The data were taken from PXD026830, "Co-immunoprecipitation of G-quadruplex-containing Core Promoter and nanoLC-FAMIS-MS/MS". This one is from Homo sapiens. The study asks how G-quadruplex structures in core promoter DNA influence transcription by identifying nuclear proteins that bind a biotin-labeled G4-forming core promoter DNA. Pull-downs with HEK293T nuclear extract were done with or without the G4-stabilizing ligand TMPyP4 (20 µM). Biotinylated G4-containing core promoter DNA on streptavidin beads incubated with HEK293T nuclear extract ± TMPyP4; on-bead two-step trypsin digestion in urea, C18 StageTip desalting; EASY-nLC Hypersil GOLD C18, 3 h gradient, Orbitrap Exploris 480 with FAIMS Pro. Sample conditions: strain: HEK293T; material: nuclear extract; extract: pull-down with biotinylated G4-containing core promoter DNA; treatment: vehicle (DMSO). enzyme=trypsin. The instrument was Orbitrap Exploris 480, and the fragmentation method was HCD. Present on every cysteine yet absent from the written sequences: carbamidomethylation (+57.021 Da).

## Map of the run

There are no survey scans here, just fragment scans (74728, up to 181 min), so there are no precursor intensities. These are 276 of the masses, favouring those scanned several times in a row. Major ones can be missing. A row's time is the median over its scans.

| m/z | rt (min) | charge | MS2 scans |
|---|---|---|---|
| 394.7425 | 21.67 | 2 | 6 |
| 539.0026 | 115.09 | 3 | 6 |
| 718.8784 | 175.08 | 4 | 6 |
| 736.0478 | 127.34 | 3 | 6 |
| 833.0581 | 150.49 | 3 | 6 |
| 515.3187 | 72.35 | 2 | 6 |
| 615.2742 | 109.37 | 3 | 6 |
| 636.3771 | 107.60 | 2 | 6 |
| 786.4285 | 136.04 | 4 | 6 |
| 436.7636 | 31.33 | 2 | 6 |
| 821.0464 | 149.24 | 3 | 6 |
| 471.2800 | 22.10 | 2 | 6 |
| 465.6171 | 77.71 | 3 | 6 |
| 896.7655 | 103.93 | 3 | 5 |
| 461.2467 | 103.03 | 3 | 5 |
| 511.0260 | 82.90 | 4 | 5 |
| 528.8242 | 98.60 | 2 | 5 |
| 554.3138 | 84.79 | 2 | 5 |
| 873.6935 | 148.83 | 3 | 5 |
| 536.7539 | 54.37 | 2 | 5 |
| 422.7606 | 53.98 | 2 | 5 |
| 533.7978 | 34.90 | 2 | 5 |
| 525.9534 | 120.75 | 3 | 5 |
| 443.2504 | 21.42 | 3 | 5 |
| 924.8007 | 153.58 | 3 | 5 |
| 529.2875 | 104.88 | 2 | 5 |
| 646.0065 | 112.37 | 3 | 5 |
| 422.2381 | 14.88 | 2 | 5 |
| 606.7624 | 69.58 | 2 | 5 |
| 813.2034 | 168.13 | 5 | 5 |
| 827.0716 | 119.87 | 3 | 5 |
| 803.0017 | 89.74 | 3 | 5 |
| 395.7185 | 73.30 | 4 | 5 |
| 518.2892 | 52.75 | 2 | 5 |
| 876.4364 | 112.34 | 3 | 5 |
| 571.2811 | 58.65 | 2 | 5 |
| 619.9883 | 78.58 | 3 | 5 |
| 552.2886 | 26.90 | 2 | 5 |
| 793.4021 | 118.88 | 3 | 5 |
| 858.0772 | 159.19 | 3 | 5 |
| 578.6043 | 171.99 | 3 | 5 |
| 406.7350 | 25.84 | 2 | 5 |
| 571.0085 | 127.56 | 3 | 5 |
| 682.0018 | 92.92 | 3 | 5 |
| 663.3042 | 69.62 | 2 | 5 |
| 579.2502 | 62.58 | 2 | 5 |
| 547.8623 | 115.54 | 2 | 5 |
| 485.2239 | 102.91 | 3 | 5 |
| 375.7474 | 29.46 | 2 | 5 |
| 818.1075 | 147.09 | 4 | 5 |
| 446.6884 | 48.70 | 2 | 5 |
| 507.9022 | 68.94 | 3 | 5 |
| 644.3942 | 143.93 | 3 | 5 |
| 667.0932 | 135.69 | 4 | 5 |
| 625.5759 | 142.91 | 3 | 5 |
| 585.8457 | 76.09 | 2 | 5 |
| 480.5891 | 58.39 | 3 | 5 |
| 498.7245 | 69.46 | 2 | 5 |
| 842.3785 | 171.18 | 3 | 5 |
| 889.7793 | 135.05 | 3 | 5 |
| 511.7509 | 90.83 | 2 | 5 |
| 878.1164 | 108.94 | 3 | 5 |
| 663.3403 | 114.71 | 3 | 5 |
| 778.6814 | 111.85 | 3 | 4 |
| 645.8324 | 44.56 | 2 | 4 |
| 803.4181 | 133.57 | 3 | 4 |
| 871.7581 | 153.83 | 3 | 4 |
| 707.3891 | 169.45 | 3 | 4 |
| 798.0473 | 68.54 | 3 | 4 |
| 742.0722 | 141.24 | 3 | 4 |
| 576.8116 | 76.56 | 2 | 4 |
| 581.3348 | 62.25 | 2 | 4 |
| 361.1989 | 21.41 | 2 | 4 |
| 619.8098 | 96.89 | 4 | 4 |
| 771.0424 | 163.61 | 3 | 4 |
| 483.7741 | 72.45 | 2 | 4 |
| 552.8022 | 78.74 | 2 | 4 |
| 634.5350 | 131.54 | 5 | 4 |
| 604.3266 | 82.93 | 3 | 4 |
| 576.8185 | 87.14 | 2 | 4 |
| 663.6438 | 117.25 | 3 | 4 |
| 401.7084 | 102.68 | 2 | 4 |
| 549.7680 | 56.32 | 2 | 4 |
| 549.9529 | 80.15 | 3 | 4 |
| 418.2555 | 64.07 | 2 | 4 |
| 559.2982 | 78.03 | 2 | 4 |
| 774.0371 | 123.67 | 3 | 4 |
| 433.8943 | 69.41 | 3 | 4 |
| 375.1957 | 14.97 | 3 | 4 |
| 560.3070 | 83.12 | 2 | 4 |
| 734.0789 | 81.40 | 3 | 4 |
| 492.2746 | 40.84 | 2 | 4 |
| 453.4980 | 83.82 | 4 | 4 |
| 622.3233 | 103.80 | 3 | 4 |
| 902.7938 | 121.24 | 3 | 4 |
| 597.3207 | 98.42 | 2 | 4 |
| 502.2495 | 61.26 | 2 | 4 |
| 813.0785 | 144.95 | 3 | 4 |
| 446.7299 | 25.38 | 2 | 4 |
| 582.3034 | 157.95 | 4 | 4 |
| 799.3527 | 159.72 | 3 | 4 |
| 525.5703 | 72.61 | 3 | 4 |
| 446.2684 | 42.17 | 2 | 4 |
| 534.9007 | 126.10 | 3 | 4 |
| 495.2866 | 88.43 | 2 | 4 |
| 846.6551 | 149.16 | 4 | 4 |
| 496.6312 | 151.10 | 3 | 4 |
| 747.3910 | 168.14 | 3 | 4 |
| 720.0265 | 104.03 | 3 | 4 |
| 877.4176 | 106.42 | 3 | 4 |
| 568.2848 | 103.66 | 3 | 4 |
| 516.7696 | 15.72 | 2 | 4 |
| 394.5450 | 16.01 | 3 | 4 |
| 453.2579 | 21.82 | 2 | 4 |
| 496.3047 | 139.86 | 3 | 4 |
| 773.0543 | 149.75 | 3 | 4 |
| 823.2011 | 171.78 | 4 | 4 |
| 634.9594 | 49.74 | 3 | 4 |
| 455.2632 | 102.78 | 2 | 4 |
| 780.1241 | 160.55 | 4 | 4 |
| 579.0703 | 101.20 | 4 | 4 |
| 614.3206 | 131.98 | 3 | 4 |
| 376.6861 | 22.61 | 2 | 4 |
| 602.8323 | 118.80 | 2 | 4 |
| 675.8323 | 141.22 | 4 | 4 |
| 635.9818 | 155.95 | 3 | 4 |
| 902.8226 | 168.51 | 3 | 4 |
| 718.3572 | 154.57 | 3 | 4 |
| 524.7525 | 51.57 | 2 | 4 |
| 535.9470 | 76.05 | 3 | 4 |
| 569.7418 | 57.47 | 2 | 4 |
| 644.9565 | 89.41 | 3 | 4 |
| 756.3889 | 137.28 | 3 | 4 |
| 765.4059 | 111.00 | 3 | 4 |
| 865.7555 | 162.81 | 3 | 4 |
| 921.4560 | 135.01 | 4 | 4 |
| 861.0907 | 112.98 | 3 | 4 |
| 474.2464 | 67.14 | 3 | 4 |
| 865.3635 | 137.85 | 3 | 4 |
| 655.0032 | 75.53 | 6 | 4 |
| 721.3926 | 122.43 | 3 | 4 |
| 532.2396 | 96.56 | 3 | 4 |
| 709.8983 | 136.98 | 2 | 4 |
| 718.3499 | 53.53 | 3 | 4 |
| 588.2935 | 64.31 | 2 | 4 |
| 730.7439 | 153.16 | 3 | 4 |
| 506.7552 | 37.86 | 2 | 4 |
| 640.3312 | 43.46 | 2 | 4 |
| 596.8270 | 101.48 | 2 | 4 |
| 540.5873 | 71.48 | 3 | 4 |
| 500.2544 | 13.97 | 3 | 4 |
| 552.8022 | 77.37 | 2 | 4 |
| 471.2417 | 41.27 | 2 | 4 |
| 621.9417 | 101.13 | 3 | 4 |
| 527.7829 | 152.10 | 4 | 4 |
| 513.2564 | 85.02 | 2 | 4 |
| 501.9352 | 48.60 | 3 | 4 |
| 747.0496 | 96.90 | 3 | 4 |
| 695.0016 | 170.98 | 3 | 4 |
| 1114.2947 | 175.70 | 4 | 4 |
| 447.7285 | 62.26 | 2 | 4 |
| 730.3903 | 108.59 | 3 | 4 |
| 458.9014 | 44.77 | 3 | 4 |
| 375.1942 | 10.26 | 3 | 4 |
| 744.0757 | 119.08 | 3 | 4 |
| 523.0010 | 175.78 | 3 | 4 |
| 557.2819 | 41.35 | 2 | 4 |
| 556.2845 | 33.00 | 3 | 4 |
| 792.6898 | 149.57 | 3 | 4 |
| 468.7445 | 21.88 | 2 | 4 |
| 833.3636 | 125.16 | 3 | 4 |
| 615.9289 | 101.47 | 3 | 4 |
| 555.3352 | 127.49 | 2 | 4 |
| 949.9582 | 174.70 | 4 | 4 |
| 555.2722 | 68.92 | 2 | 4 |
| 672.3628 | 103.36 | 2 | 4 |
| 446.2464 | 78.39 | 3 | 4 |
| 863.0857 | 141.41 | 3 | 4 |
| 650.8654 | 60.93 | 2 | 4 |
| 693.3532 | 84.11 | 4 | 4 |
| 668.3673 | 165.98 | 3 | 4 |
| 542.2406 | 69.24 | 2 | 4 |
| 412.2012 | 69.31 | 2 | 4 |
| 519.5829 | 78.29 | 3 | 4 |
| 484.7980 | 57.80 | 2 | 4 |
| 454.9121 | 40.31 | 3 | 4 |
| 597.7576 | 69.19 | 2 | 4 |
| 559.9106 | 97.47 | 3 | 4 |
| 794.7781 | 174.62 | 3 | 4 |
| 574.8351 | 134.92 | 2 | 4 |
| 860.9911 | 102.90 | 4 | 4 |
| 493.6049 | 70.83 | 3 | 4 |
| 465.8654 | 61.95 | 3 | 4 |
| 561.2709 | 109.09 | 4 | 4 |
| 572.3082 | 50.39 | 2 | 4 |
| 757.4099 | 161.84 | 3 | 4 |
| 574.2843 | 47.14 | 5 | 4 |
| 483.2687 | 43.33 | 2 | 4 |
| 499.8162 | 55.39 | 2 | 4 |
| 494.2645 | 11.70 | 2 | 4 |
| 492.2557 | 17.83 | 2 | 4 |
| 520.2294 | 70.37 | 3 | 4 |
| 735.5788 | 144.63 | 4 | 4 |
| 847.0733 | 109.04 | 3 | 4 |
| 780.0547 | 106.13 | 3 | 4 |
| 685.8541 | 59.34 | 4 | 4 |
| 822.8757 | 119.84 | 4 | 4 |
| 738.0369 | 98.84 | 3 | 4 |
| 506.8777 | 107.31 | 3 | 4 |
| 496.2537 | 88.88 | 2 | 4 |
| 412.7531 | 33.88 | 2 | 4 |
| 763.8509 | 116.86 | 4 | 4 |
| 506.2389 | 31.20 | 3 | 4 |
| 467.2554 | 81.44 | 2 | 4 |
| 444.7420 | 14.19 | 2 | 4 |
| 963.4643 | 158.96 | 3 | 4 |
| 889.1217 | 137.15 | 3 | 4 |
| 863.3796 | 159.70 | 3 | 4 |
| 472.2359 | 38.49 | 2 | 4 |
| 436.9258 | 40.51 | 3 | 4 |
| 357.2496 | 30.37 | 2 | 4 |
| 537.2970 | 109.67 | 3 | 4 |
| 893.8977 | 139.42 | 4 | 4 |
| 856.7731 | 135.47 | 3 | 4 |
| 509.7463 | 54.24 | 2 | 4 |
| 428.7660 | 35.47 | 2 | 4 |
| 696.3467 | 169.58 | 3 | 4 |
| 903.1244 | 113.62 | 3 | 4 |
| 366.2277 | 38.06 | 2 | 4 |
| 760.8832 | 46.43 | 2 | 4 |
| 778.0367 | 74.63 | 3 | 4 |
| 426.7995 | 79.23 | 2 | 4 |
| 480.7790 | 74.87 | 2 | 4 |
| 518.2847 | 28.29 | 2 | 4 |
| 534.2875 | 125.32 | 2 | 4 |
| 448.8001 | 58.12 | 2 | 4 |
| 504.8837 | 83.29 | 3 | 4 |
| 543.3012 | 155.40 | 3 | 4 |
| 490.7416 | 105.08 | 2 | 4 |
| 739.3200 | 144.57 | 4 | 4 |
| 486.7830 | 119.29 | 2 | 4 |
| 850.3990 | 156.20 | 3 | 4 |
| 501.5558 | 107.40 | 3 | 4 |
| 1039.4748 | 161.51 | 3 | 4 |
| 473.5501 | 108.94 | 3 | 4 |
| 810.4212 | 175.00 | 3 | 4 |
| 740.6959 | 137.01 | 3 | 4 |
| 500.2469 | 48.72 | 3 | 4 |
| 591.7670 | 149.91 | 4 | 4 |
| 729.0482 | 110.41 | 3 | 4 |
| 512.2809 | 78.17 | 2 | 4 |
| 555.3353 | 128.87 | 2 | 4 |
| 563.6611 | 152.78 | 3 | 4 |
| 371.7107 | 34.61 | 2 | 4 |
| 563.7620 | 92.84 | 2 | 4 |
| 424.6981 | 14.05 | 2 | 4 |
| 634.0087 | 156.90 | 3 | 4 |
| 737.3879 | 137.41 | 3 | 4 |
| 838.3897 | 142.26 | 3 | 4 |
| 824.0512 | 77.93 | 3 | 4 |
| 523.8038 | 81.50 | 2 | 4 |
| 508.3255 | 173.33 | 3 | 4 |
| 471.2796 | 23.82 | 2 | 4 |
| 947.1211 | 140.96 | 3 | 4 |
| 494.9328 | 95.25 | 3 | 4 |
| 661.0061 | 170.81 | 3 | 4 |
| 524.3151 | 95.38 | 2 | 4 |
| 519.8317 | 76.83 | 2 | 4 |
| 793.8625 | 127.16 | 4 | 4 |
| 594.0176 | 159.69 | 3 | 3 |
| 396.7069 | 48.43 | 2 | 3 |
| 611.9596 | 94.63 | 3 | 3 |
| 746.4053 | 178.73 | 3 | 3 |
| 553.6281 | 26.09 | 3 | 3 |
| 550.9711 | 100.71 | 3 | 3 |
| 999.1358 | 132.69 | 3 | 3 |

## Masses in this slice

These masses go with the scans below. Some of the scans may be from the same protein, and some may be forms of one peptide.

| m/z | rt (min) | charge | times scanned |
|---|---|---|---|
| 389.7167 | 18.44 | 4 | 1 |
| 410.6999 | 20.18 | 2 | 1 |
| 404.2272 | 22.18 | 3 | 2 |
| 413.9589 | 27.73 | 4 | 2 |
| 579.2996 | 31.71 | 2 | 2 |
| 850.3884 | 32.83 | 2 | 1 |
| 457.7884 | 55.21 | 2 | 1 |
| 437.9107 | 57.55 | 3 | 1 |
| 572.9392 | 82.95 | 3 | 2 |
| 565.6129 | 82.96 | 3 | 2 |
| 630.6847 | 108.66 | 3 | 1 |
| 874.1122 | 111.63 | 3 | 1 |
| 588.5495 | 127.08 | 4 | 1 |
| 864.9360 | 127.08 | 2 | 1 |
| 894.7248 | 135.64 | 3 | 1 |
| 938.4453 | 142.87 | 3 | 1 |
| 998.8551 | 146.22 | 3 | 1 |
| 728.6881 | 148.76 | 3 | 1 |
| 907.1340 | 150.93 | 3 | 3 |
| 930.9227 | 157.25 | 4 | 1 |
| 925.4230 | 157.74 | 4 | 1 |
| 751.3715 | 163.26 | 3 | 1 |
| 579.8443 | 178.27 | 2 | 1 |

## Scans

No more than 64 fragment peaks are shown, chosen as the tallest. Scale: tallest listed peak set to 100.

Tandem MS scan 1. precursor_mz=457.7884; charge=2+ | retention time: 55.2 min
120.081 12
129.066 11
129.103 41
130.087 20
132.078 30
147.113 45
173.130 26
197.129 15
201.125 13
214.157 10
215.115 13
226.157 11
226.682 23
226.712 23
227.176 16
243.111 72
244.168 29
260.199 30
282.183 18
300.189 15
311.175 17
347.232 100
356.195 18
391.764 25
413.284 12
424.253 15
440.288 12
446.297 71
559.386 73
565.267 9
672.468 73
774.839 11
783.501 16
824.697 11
Rank 1: GGQLLVSLK
Certainty: confident
Runners-up: n/a
Protein: U3 small nucleolar RNA-associated protein 15 homolog (UTP15, Q8TED0)
Fragment annotation:
* 129.103 = y1-H2O
* 130.087 = y1-NH3
* 147.113 = y1
* 173.130 = int(SL-CO)
* 201.125 = int(SL)
* 215.115 = a3
* 227.176 = int(LL)
* 243.111 = b3
* 260.199 = y2
* 347.232 = y3
* 356.195 = b4
* 391.764 = y7-H2O++
* 446.297 = y4
* 559.386 = y5
* 672.468 = y6
* 783.501 = y7-NH3

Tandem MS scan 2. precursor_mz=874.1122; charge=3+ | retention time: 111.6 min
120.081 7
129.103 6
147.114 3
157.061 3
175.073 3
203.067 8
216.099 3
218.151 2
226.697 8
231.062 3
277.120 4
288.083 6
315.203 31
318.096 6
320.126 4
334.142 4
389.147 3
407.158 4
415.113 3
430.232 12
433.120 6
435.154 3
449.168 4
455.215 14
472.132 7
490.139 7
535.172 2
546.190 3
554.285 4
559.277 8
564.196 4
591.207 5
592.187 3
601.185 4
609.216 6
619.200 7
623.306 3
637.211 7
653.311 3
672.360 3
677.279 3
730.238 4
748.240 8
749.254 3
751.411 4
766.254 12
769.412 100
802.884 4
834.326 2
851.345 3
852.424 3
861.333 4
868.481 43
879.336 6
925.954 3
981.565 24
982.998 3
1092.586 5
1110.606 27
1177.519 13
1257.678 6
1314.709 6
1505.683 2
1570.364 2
Rank 1: LTNTNLLFVVAEKPLCSQCEAGR
Certainty: fairly confident
Runners-up: n/a
Protein: Voltage-dependent calcium channel subunit alpha-2/delta-2 (CACNA2D2, Q9NY47)
Fragment annotation:
* 120.081 = Imm-F
* 430.232 = b4
* 653.311 = y11++
* 802.884 = y14++
* 852.424 = y15++
* 925.954 = y16++
* 1177.519 = y10
* 1505.683 = y13
Likely also present: SDDDGFEIVPIEDPAK (2+), giving y1 147.114, b2 203.067, y2 218.151, y3 315.203, b3 318.096, b4 433.120, y5 559.277, b6 637.211, y6 672.360, b7 766.254, y7 769.412, y8 868.481, y9 981.565, y10 1110.606, y11 1257.678, y12 1314.709

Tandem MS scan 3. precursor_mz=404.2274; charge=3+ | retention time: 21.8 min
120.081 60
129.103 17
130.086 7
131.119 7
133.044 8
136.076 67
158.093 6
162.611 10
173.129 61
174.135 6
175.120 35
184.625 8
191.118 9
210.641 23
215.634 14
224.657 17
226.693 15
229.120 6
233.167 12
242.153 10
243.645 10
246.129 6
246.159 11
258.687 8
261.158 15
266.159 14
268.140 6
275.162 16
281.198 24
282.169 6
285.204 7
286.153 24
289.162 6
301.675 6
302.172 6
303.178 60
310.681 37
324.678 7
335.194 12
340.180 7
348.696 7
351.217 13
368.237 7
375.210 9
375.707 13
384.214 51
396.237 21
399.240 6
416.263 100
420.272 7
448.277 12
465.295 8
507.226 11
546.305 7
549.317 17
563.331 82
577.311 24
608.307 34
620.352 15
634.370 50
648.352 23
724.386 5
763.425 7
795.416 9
Rank 1: RKYEAFLQR
Certainty: confident
Runners-up: n/a
Protein: Unconventional myosin-Ic (MYO1C, O00159)
Fragment annotation:
* 120.081 = Imm-F
* 136.076 = Imm-Y
* 158.093 = y1-NH3
* 175.120 = y1
* 215.634 = b3-H2O++
* 242.153 = int(LQ)
* 282.169 = y4++
* 285.204 = b2
* 286.153 = y2-NH3
* 289.162 = b4++
* 303.178 = y2
* 324.678 = b5++
* 399.240 = y3-NH3
* 416.263 = y3
* 420.272 = a3
* 546.305 = y4-NH3
* 549.317 = a4
* 563.331 = y4
* 577.311 = b4
* 620.352 = a5
* 634.370 = y5
* 648.352 = b5
* 795.416 = b6

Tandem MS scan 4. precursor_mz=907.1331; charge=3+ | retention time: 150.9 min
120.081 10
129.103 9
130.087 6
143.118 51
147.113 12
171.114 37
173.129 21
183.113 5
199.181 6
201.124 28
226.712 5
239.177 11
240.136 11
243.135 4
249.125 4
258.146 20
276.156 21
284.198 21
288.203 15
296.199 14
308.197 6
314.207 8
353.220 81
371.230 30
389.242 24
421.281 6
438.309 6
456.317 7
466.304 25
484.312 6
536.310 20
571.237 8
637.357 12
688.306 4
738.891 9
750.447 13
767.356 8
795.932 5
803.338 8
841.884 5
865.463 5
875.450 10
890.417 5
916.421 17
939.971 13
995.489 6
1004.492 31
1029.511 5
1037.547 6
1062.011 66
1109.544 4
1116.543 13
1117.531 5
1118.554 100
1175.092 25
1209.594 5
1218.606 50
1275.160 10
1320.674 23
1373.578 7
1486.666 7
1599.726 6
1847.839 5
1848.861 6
Rank 1: GIISILDEECLRPGEATDLTFLEK
Certainty: confident
Runners-up: n/a
Protein: Unconventional myosin-Ic (MYO1C, O00159)
Fragment annotation:
* 120.081 = Imm-F
* 129.103 = y1-H2O
* 130.087 = y1-NH3
* 143.118 = a2
* 147.113 = y1
* 171.114 = b2
* 173.129 = int(IS-CO)
* 183.113 = int(IS-H2O)
* 201.124 = int(IS)
* 243.135 = int(LE)
* 249.125 = int(TF)
* 258.146 = y2-H2O
* 276.156 = y2
* 284.198 = b3
* 296.199 = int(IIS-H2O)
* 314.207 = int(IIS)
* 353.220 = b4-H2O
* 371.230 = b4
* 389.242 = y3
* 456.317 = a5
* 466.304 = b5-H2O
* 484.312 = b5
* 536.310 = y4
* 571.237 = int(PGEATD)
* 637.357 = y5
* 738.891 = y13++
* 750.447 = y6
* 865.463 = y7
* 875.450 = y15++
* 939.971 = y16++
* 995.489 = y17-H2O++
* 1004.492 = y17++
* 1037.547 = y9
* 1062.011 = y18++
* 1109.544 = y19-H2O++
* 1118.554 = y19++
* 1175.092 = y20++
* 1209.594 = y21-H2O++
* 1218.606 = y21++
* 1275.160 = y22++
* 1320.674 = y12

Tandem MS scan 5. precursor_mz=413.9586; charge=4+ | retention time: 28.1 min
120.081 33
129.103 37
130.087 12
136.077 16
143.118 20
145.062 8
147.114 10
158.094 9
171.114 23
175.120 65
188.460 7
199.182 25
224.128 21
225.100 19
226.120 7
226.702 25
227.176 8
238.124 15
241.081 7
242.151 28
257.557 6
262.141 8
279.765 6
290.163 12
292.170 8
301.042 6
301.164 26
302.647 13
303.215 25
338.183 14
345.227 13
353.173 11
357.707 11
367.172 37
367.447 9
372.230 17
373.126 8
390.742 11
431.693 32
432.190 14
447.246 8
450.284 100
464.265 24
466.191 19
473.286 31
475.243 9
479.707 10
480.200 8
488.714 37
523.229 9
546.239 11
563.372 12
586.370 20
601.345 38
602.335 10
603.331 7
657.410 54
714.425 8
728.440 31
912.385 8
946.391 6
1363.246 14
Rank 1: HSLHEEENNIFKR
Certainty: confident
Runners-up: n/a
Protein: 5-cytosine rRNA methyltransferase NSUN4 (NSUN4, Q96CB9)
Fragment annotation:
* 120.081 = Imm-F
* 158.094 = y1-NH3
* 175.120 = y1
* 188.460 = y4+++
* 225.100 = b2
* 238.124 = b4++
* 302.647 = b5++
* 303.215 = y2
* 338.183 = b3
* 367.172 = b6++
* 431.693 = b7++
* 447.246 = a4
* 450.284 = y3
* 475.243 = b4
* 479.707 = b8-H2O++
* 480.200 = b8-NH3++
* 488.714 = b8++
* 563.372 = y4

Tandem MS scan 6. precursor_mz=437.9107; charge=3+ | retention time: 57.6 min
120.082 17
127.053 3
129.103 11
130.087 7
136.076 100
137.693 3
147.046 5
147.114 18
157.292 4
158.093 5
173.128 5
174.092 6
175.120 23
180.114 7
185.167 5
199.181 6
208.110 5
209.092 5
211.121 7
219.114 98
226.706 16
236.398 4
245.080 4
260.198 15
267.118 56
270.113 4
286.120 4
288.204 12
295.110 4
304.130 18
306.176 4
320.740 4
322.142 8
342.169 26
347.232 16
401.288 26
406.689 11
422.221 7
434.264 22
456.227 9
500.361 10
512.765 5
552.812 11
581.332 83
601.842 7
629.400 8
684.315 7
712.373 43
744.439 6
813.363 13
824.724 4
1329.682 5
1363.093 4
Rank 1: no peptide assigned

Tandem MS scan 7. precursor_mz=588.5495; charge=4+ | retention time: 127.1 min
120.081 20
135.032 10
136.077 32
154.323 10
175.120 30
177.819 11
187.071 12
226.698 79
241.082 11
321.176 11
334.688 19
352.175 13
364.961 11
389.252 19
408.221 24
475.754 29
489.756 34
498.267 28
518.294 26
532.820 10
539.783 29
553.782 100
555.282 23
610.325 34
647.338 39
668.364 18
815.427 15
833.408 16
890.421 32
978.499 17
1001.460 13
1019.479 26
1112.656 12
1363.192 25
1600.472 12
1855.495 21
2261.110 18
Rank 1: RNFHIFYQLLEGGEEETLR
Certainty: confident
Runners-up: n/a
Protein: Unconventional myosin-Ic (MYO1C, O00159)
Fragment annotation:
* 120.081 = Imm-F
* 175.120 = y1
* 187.071 = int(EG)
* 334.688 = b5++
* 389.252 = y3
* 408.221 = b6++
* 489.756 = b7++
* 518.294 = y4
* 553.782 = b8++
* 555.282 = b4
* 610.325 = b9++
* 647.338 = y5
* 668.364 = b5
* 815.427 = b6
* 833.408 = y7
* 890.421 = y8
* 978.499 = b7
* 1001.460 = y9-H2O
* 1019.479 = y9

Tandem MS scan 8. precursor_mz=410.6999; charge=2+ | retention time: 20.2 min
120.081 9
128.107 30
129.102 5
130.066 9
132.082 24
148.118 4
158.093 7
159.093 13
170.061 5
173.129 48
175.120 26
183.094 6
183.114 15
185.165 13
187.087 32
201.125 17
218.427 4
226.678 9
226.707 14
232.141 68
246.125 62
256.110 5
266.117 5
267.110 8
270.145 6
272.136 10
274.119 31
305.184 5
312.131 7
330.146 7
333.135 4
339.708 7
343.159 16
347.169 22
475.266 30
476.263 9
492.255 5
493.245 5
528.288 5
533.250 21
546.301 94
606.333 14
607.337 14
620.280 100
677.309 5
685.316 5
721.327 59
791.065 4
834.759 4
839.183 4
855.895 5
Rank 1: VTSWDGR
Certainty: confident
Runners-up: n/a
Protein: 5-cytosine rRNA methyltransferase NSUN4 (NSUN4, Q96CB9)
Fragment annotation:
* 158.093 = y1-NH3
* 159.093 = Imm-W
* 173.129 = a2
* 175.120 = y1
* 183.114 = b2-H2O
* 201.125 = b2
* 232.141 = y2
* 246.125 = int(SW-CO)
* 256.110 = int(SW-H2O)
* 270.145 = b3-H2O
* 274.119 = int(SW)
* 347.169 = y3
* 533.250 = y4
* 620.280 = y5
* 721.327 = y6

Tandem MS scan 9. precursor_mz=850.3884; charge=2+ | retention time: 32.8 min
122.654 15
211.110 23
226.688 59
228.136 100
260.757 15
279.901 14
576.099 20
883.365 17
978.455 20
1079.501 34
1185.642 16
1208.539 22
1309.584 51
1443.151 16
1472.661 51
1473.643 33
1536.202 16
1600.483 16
Rank 1: VQYTETEPYHNYR
Certainty: fairly confident
Runners-up: n/a
Protein: Zinc finger CCCH domain-containing protein 18 (ZC3H18, Q86VM9)
Fragment annotation:
* 211.110 = b2-NH3
* 228.136 = b2
* 978.455 = y7
* 1079.501 = y8
* 1208.539 = y9
* 1309.584 = y10
* 1472.661 = y11

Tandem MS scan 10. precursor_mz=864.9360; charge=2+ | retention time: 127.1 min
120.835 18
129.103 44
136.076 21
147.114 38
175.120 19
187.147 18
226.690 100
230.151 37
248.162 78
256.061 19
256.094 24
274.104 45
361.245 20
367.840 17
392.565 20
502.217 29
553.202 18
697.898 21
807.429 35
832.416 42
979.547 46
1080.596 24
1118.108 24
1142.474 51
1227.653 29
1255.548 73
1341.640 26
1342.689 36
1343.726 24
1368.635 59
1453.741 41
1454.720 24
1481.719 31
Rank 1: DGTIDFTPGSELLITK, carrying a sodium ion in place of a proton (+21.982 Da) at an undetermined site
Certainty: fairly confident
Runners-up: n/a
Protein: Unconventional myosin-Ic (MYO1C, O00159)
Fragment annotation:
* 129.103 = y1-H2O
* 147.114 = y1
* 230.151 = y2-H2O
* 248.162 = y2
* 256.094 = b3-H2O
* 274.104 = b3
* 361.245 = y3
* 502.217 = b5
* 807.429 = y15++
* 979.547 = y9
* 1080.596 = y10
* 1142.474 = b11
* 1227.653 = y11
* 1255.548 = b12
* 1342.689 = y12
* 1368.635 = b13
* 1481.719 = b14

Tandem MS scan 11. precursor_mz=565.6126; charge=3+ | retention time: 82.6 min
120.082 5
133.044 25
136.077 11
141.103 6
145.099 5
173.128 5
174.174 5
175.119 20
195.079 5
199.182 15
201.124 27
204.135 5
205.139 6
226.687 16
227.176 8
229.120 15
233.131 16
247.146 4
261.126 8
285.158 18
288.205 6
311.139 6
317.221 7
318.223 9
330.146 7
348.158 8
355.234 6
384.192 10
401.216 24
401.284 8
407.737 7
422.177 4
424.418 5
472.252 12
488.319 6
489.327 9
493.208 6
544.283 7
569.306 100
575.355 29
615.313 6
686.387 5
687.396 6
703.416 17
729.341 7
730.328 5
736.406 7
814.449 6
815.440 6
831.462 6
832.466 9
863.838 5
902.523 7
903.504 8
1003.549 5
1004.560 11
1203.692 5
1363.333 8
Rank 1: LLQFYAETCPAPER
Certainty: confident
Runners-up: n/a
Protein: Unconventional myosin-Ic (MYO1C, O00159)
Fragment annotation:
* 120.082 = Imm-F
* 133.044 = Imm-C(cam)
* 136.077 = Imm-Y
* 175.119 = y1
* 199.182 = a2
* 227.176 = b2
* 285.158 = y5++
* 355.234 = b3
* 384.192 = y3-NH3
* 401.216 = y3
* 472.252 = y4
* 569.306 = y5
* 729.341 = y6
* 736.406 = b6

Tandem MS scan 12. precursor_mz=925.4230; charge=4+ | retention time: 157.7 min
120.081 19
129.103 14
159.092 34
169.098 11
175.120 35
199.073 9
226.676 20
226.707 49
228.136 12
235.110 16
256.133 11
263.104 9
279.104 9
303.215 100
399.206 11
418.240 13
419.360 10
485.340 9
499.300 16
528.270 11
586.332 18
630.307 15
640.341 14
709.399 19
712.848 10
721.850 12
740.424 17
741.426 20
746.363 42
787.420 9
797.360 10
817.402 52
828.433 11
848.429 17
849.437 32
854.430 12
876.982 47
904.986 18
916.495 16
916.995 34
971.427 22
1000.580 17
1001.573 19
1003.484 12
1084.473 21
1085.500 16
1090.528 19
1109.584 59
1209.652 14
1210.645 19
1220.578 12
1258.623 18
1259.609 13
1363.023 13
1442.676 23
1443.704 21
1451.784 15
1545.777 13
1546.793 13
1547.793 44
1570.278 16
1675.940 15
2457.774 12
Rank 1: DFVNEAISHWELQSEGGQSAAPSPASWACSPNLR
Certainty: fairly confident
Runners-up: n/a
Protein: 5-cytosine rRNA methyltransferase NSUN4 (NSUN4, Q96CB9)
Fragment annotation:
* 120.081 = Imm-F
* 159.092 = Imm-W
* 175.120 = y1
* 235.110 = a2
* 256.133 = int(APS)
* 263.104 = b2
* 499.300 = y4
* 586.332 = y5
* 712.848 = y13-H2O++
* 721.850 = y13++
* 746.363 = y6
* 817.402 = y7
* 1003.484 = y8
* 1084.473 = b20-H2O++
* 1090.528 = y9
* 1258.623 = y11
* 1442.676 = y13

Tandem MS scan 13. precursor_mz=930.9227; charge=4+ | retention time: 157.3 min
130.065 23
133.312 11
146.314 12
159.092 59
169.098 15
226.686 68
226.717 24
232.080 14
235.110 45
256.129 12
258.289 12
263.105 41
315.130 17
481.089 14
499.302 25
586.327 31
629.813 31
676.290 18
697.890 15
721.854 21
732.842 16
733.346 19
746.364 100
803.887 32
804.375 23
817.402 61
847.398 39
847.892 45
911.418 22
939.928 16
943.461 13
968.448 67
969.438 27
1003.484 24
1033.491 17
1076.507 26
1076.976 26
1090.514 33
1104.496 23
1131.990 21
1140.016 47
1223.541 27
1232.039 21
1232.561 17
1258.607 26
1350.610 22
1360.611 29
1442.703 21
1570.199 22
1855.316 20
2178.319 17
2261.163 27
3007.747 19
Rank 1: unidentified

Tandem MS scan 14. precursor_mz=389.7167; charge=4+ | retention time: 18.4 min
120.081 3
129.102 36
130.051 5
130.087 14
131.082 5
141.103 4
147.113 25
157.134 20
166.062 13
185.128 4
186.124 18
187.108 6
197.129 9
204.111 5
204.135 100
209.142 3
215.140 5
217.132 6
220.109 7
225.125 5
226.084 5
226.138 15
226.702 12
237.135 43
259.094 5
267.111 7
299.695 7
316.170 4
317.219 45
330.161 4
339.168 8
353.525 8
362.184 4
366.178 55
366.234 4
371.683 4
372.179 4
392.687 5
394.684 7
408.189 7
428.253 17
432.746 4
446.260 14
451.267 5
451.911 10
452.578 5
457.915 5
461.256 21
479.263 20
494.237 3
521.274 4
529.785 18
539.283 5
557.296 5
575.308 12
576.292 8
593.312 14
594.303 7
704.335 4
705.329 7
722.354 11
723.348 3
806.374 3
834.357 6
Rank 1: AIEALHGHELRPGR
Certainty: tentative
Runners-up: n/a
Protein: RNA-binding protein 14 (RBM14, Q96PK6), if the peptide is right
Fragment annotation:
* 157.134 = a2
* 185.128 = b2
* 299.695 = y5++
* 353.525 = y9+++
* 432.746 = y7++
* 457.915 = y12+++
* 461.256 = y8++
* 521.274 = y9-NH3++
* 529.785 = y9++
Likely also present: VHELNEEIGK (3+), giving y1 147.113, y2 204.135, b2 237.135, y3 317.219, b3 366.178, y4 446.260, b4 479.263, y5 575.308, b6 722.354

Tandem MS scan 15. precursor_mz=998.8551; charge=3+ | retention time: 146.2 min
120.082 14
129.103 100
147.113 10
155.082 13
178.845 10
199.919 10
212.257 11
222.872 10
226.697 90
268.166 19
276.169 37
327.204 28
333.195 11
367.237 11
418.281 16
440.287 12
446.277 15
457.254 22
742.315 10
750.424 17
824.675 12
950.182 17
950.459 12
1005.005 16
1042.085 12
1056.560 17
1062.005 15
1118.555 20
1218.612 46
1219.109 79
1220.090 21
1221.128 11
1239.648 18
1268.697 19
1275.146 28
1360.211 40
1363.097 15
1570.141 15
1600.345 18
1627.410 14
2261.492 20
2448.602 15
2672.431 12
Against scan 4, this peptide measures about 275.17 Da heavier. Recurring here: that scan's y1, y18++, y19++, y21++ and y22++. Moved by the same mass: that scan's b2 to 446.277 (b4 here).
Rank 1: FKGIISILDEECLRPGEATDLTFLEK
Certainty: fairly confident
Runners-up: n/a
Protein: Unconventional myosin-Ic (MYO1C, O00159)
Fragment annotation:
* 120.082 = Imm-F
* 129.103 = y1-H2O
* 147.113 = y1
* 276.169 = b2
* 333.195 = b3
* 418.281 = a4
* 446.277 = b4
* 1056.560 = b19-H2O++
* 1062.005 = y18++
* 1118.555 = y19++
* 1218.612 = y21++
* 1219.109 = y21++ isotope
* 1221.128 = b22-H2O++
* 1275.146 = y22++
* 1360.211 = b24++

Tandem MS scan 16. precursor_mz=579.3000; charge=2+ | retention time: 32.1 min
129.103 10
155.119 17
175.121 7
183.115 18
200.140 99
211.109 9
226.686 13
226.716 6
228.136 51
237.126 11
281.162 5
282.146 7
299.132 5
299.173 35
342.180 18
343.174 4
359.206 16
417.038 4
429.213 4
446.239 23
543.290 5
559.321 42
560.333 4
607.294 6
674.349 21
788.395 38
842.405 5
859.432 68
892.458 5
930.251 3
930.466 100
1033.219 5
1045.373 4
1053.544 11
Rank 1: NLAANDLSPSR
Certainty: confident
Runners-up: n/a
Protein: 5-cytosine rRNA methyltransferase NSUN4 (NSUN4, Q96CB9)
Fragment annotation:
* 175.121 = y1
* 200.140 = a2
* 211.109 = b2-NH3
* 228.136 = b2
* 281.162 = b3-H2O
* 282.146 = b3-NH3
* 299.173 = b3
* 342.180 = y3-NH3
* 359.206 = y3
* 429.213 = y4-NH3
* 446.239 = y4
* 559.321 = y5
* 674.349 = y6
* 788.395 = y7
* 842.405 = y8-NH3
* 859.432 = y8
* 930.466 = y9

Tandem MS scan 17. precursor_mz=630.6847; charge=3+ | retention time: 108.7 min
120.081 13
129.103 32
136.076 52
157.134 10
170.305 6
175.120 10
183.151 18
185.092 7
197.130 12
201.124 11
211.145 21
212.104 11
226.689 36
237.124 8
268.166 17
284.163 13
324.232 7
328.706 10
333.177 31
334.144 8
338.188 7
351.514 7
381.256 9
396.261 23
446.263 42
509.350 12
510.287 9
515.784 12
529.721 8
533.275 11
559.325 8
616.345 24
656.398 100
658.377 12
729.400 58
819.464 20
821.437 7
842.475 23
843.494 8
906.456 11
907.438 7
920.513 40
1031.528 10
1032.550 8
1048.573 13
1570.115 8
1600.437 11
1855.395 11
Rank 1: [+42.0106]-AGYKPVAIQTYPILGEK
Certainty: confident
Runners-up: n/a
Protein: U3 small nucleolar RNA-associated protein 15 homolog (UTP15, Q8TED0)
Fragment annotation:
* 129.103 = y1-H2O
* 136.076 = Imm-Y
* 183.151 = int(PI-CO)
* 197.130 = int(PV)
* 211.145 = int(PI)
* 268.166 = int(PVA)
* 324.232 = int(PIL)
* 328.706 = y6++
* 333.177 = y3
* 334.144 = b3
* 396.261 = int(KPVA)
* 446.263 = y4
* 515.784 = y9-H2O++
* 656.398 = y6
* 729.400 = b7
* 819.464 = y7
* 842.475 = b8
* 920.513 = y8
* 1031.528 = y9-NH3
* 1048.573 = y9

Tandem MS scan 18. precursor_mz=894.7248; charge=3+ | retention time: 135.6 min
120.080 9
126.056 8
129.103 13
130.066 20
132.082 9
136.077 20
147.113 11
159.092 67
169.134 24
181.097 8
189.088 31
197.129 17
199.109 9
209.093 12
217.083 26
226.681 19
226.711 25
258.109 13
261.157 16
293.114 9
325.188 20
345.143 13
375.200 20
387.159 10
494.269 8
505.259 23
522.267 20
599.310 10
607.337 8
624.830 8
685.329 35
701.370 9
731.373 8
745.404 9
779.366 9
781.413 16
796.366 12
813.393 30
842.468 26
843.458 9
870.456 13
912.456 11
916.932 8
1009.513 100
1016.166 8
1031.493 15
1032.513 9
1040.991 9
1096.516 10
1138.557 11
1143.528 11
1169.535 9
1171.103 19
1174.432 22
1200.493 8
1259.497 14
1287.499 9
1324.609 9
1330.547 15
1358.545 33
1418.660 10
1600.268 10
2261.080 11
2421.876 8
Rank 1: SEQEEYEAEGIAWEPVQYFNNK, carrying a sodium ion in place of a proton (+21.982 Da) at an undetermined site
Certainty: fairly confident
Runners-up: n/a
Protein: Unconventional myosin-Ic (MYO1C, O00159)
Fragment annotation:
* 120.080 = Imm-F
* 129.103 = y1-H2O
* 136.077 = Imm-Y
* 147.113 = y1
* 159.092 = Imm-W
* 169.134 = int(PV-CO)
* 189.088 = a2
* 197.129 = int(PV)
* 217.083 = b2
* 258.109 = int(EQ)
* 261.157 = y2
* 293.114 = int(YE)
* 325.188 = int(PVQ)
* 345.143 = b3
* 375.200 = y3
* 505.259 = y8++
* 522.267 = y4
* 685.329 = y5
* 796.366 = y6-NH3
* 813.393 = y6
* 912.456 = y7
* 1009.513 = y8
* 1138.557 = y9
* 1169.535 = y19++
* 1174.432 = b10
* 1287.499 = b11
* 1330.547 = a12
* 1358.545 = b12

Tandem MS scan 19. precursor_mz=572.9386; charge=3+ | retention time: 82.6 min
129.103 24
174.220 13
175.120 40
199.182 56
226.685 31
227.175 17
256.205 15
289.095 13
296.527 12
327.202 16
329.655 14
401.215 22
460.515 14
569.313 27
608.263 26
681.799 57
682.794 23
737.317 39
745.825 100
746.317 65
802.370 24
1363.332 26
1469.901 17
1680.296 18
Against scan 11, this peptide measures about 21.98 Da heavier. Recurring here: scan 11's b2, y1, y3 and y5.
Rank 1: LLQFYAETCPAPER plus a sodium ion in place of a proton (+21.982 Da), site not determined
Certainty: fairly confident
Runners-up: n/a
Protein: Unconventional myosin-Ic (MYO1C, O00159)
Fragment annotation:
* 175.120 = y1
* 199.182 = a2
* 227.175 = b2
* 401.215 = y3
* 569.313 = y5
* 608.263 = y10++
* 681.799 = y11++
* 737.317 = y12-NH3++
* 745.825 = y12++
* 802.370 = y13++

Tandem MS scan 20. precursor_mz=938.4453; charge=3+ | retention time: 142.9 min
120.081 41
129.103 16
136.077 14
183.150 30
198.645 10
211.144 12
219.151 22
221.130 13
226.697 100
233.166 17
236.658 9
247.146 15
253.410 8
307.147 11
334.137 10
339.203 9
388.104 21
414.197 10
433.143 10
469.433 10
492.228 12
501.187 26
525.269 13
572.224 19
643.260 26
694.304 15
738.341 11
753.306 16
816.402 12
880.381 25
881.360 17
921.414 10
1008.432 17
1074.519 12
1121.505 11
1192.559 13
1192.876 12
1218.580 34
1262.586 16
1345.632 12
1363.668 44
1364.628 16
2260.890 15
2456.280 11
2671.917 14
Rank 1: VFTFSVGQHNYDVTPLQWMACANK
Certainty: fairly confident
Runners-up: n/a
Protein: Voltage-dependent calcium channel subunit alpha-2/delta-2 (CACNA2D2, Q9NY47)
Fragment annotation:
* 120.081 = Imm-F
* 129.103 = y1-H2O
* 136.077 = Imm-Y
* 219.151 = a2
* 247.146 = b2
* 339.203 = int(PLQ)
* 492.228 = y4
* 694.304 = y6
* 880.381 = y7
* 1008.432 = y8
* 1121.505 = y9
* 1218.580 = y10
* 1262.586 = b11-H2O

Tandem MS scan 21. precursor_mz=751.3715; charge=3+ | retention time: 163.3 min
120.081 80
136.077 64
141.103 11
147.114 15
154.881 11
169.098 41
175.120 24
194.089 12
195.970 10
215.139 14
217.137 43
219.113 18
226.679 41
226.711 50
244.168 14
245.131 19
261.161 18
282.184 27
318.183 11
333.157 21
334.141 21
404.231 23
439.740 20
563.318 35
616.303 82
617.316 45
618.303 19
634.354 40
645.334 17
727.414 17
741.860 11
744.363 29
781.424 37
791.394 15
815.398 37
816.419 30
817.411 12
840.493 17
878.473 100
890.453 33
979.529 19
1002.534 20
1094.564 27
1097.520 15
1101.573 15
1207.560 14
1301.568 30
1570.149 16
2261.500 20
Rank 1: no peptide assigned

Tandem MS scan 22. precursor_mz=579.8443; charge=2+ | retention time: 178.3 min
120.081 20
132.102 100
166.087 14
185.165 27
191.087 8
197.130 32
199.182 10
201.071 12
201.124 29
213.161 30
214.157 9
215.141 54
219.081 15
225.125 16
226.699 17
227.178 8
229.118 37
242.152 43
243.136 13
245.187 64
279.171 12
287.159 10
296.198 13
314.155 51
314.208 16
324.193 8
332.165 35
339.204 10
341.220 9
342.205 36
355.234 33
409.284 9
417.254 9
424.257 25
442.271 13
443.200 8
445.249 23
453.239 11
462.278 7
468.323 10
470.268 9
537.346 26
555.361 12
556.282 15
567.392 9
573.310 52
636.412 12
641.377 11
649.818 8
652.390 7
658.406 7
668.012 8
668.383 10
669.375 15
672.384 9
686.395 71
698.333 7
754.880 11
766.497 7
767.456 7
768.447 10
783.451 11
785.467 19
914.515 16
Rank 1: MSLLQLVEIL
Certainty: confident
Runners-up: n/a
Protein: Unconventional myosin-Ic (MYO1C, O00159)
Fragment annotation:
* 132.102 = y1
* 185.165 = int(LV-CO)
* 191.087 = a2
* 201.071 = b2-H2O
* 201.124 = int(SL)
* 213.161 = int(LV)
* 214.157 = int(LQ-CO)
* 215.141 = int(EI-CO)
* 219.081 = b2
* 225.125 = int(EI-H2O)
* 227.178 = y2-H2O
* 229.118 = int(VE)
* 242.152 = int(LQ)
* 243.136 = int(EI)
* 245.187 = y2
* 296.198 = int(SLL-H2O)
* 314.155 = b3-H2O
* 314.208 = int(SLL)
* 324.193 = int(LVE-H2O)
* 332.165 = b3
* 341.220 = int(QLV)
* 342.205 = int(LVE)
* 355.234 = int(LLQ)
* 417.254 = a4
* 442.271 = int(SLLQ)
* 445.249 = b4
* 468.323 = int(LLQL)
* 556.282 = b5-NH3
* 573.310 = b5
* 668.383 = b6-H2O
* 669.375 = b6-NH3
* 686.395 = b6
* 767.456 = b7-H2O
* 768.447 = b7-NH3
* 785.467 = b7
* 914.515 = b8

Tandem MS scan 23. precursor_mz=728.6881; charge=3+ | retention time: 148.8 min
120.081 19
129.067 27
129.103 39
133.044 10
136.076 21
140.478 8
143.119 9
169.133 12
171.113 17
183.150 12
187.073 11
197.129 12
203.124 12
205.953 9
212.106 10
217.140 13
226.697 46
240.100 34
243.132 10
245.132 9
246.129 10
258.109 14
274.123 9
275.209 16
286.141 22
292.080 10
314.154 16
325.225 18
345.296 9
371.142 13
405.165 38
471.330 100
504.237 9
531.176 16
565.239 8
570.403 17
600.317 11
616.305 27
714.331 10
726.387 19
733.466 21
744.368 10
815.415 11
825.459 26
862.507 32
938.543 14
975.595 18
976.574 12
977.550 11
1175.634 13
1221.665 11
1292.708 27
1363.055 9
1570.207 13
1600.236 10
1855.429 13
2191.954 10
Rank 1: EQMCLMVADMLEYVPVKK
Certainty: confident
Runners-up: n/a
Protein: Nuclear pore complex protein Nup160 (NUP160, Q12769)
Fragment annotation:
* 129.103 = y1-H2O
* 133.044 = Imm-C(cam)
* 136.076 = Imm-Y
* 240.100 = b2-H2O
* 258.109 = b2
* 275.209 = y2
* 286.141 = int(VAD)
* 325.225 = int(PVK)
* 371.142 = b3-H2O
* 405.165 = int(MCL)
* 471.330 = y4
* 504.237 = int(CLMV)
* 531.176 = b4-H2O
* 570.403 = y5
* 733.466 = y6
* 862.507 = y7
* 975.595 = y8
* 1221.665 = y10
* 1292.708 = y11

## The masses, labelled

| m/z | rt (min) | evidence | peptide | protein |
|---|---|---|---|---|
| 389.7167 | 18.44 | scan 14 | AIEALHGHELRPGR (uncertain) | RBM14, if the peptide is right |
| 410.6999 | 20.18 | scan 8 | VTSWDGR | NSUN4 |
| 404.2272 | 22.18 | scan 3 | RKYEAFLQR | MYO1C |
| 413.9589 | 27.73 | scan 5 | HSLHEEENNIFKR | NSUN4 |
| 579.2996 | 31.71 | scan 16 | NLAANDLSPSR | NSUN4 |
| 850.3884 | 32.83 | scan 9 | VQYTETEPYHNYR | ZC3H18 |
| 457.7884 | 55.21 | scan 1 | GGQLLVSLK | UTP15 |
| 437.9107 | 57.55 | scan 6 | no label | - |
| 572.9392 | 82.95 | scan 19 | LLQFYAETCPAPER, carrying a sodium ion in place of a proton (+21.982 Da) at an undetermined site | MYO1C |
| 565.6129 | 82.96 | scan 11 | LLQFYAETCPAPER | MYO1C |
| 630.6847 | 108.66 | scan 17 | [+42.0106]-AGYKPVAIQTYPILGEK | UTP15 |
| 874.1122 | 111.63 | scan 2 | LTNTNLLFVVAEKPLCSQCEAGR | CACNA2D2 |
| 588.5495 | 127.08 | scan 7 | RNFHIFYQLLEGGEEETLR | MYO1C |
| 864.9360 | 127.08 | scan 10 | DGTIDFTPGSELLITK plus a sodium ion in place of a proton (+21.982 Da), site not determined | MYO1C |
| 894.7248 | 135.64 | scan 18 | SEQEEYEAEGIAWEPVQYFNNK + a sodium ion in place of a proton (+21.982 Da) (site open) | MYO1C |
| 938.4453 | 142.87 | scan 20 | VFTFSVGQHNYDVTPLQWMACANK | CACNA2D2 |
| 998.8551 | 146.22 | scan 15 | FKGIISILDEECLRPGEATDLTFLEK | MYO1C |
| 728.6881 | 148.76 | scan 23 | EQMCLMVADMLEYVPVKK | NUP160 |
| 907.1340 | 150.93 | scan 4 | GIISILDEECLRPGEATDLTFLEK | MYO1C |
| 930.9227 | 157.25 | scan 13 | no label | - |
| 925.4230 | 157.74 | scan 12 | DFVNEAISHWELQSEGGQSAAPSPASWACSPNLR | NSUN4 |
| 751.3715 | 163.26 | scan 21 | no label | - |
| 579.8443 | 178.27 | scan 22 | MSLLQLVEIL | MYO1C |

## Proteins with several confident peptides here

- Scans 1 and 17: 2 peptides of U3 small nucleolar RNA-associated protein 15 homolog (UTP15, Q8TED0). These scans cover residues 2-18 and 237-245 of its 518 residues.
- Scans 2 and 20: 2 peptides of Voltage-dependent calcium channel subunit alpha-2/delta-2 (CACNA2D2, Q9NY47). These scans cover residues 423-446 and 1047-1069 of its 1150 residues.
- Scans 3, 4, 7, 10, 11, 15, 18, 19 and 22: 8 peptides of Unconventional myosin-Ic (MYO1C, O00159). These scans cover residues 153-166, 235-253, 456-477, 487-512, 606-615, 666-674 and 1032-1047 of its 1063 residues.
- Scans 5, 8, 12 and 16: 4 peptides of 5-cytosine rRNA methyltransferase NSUN4 (NSUN4, Q96CB9). These scans cover residues 97-130, 199-209, 233-239 and 263-275 of its 384 residues.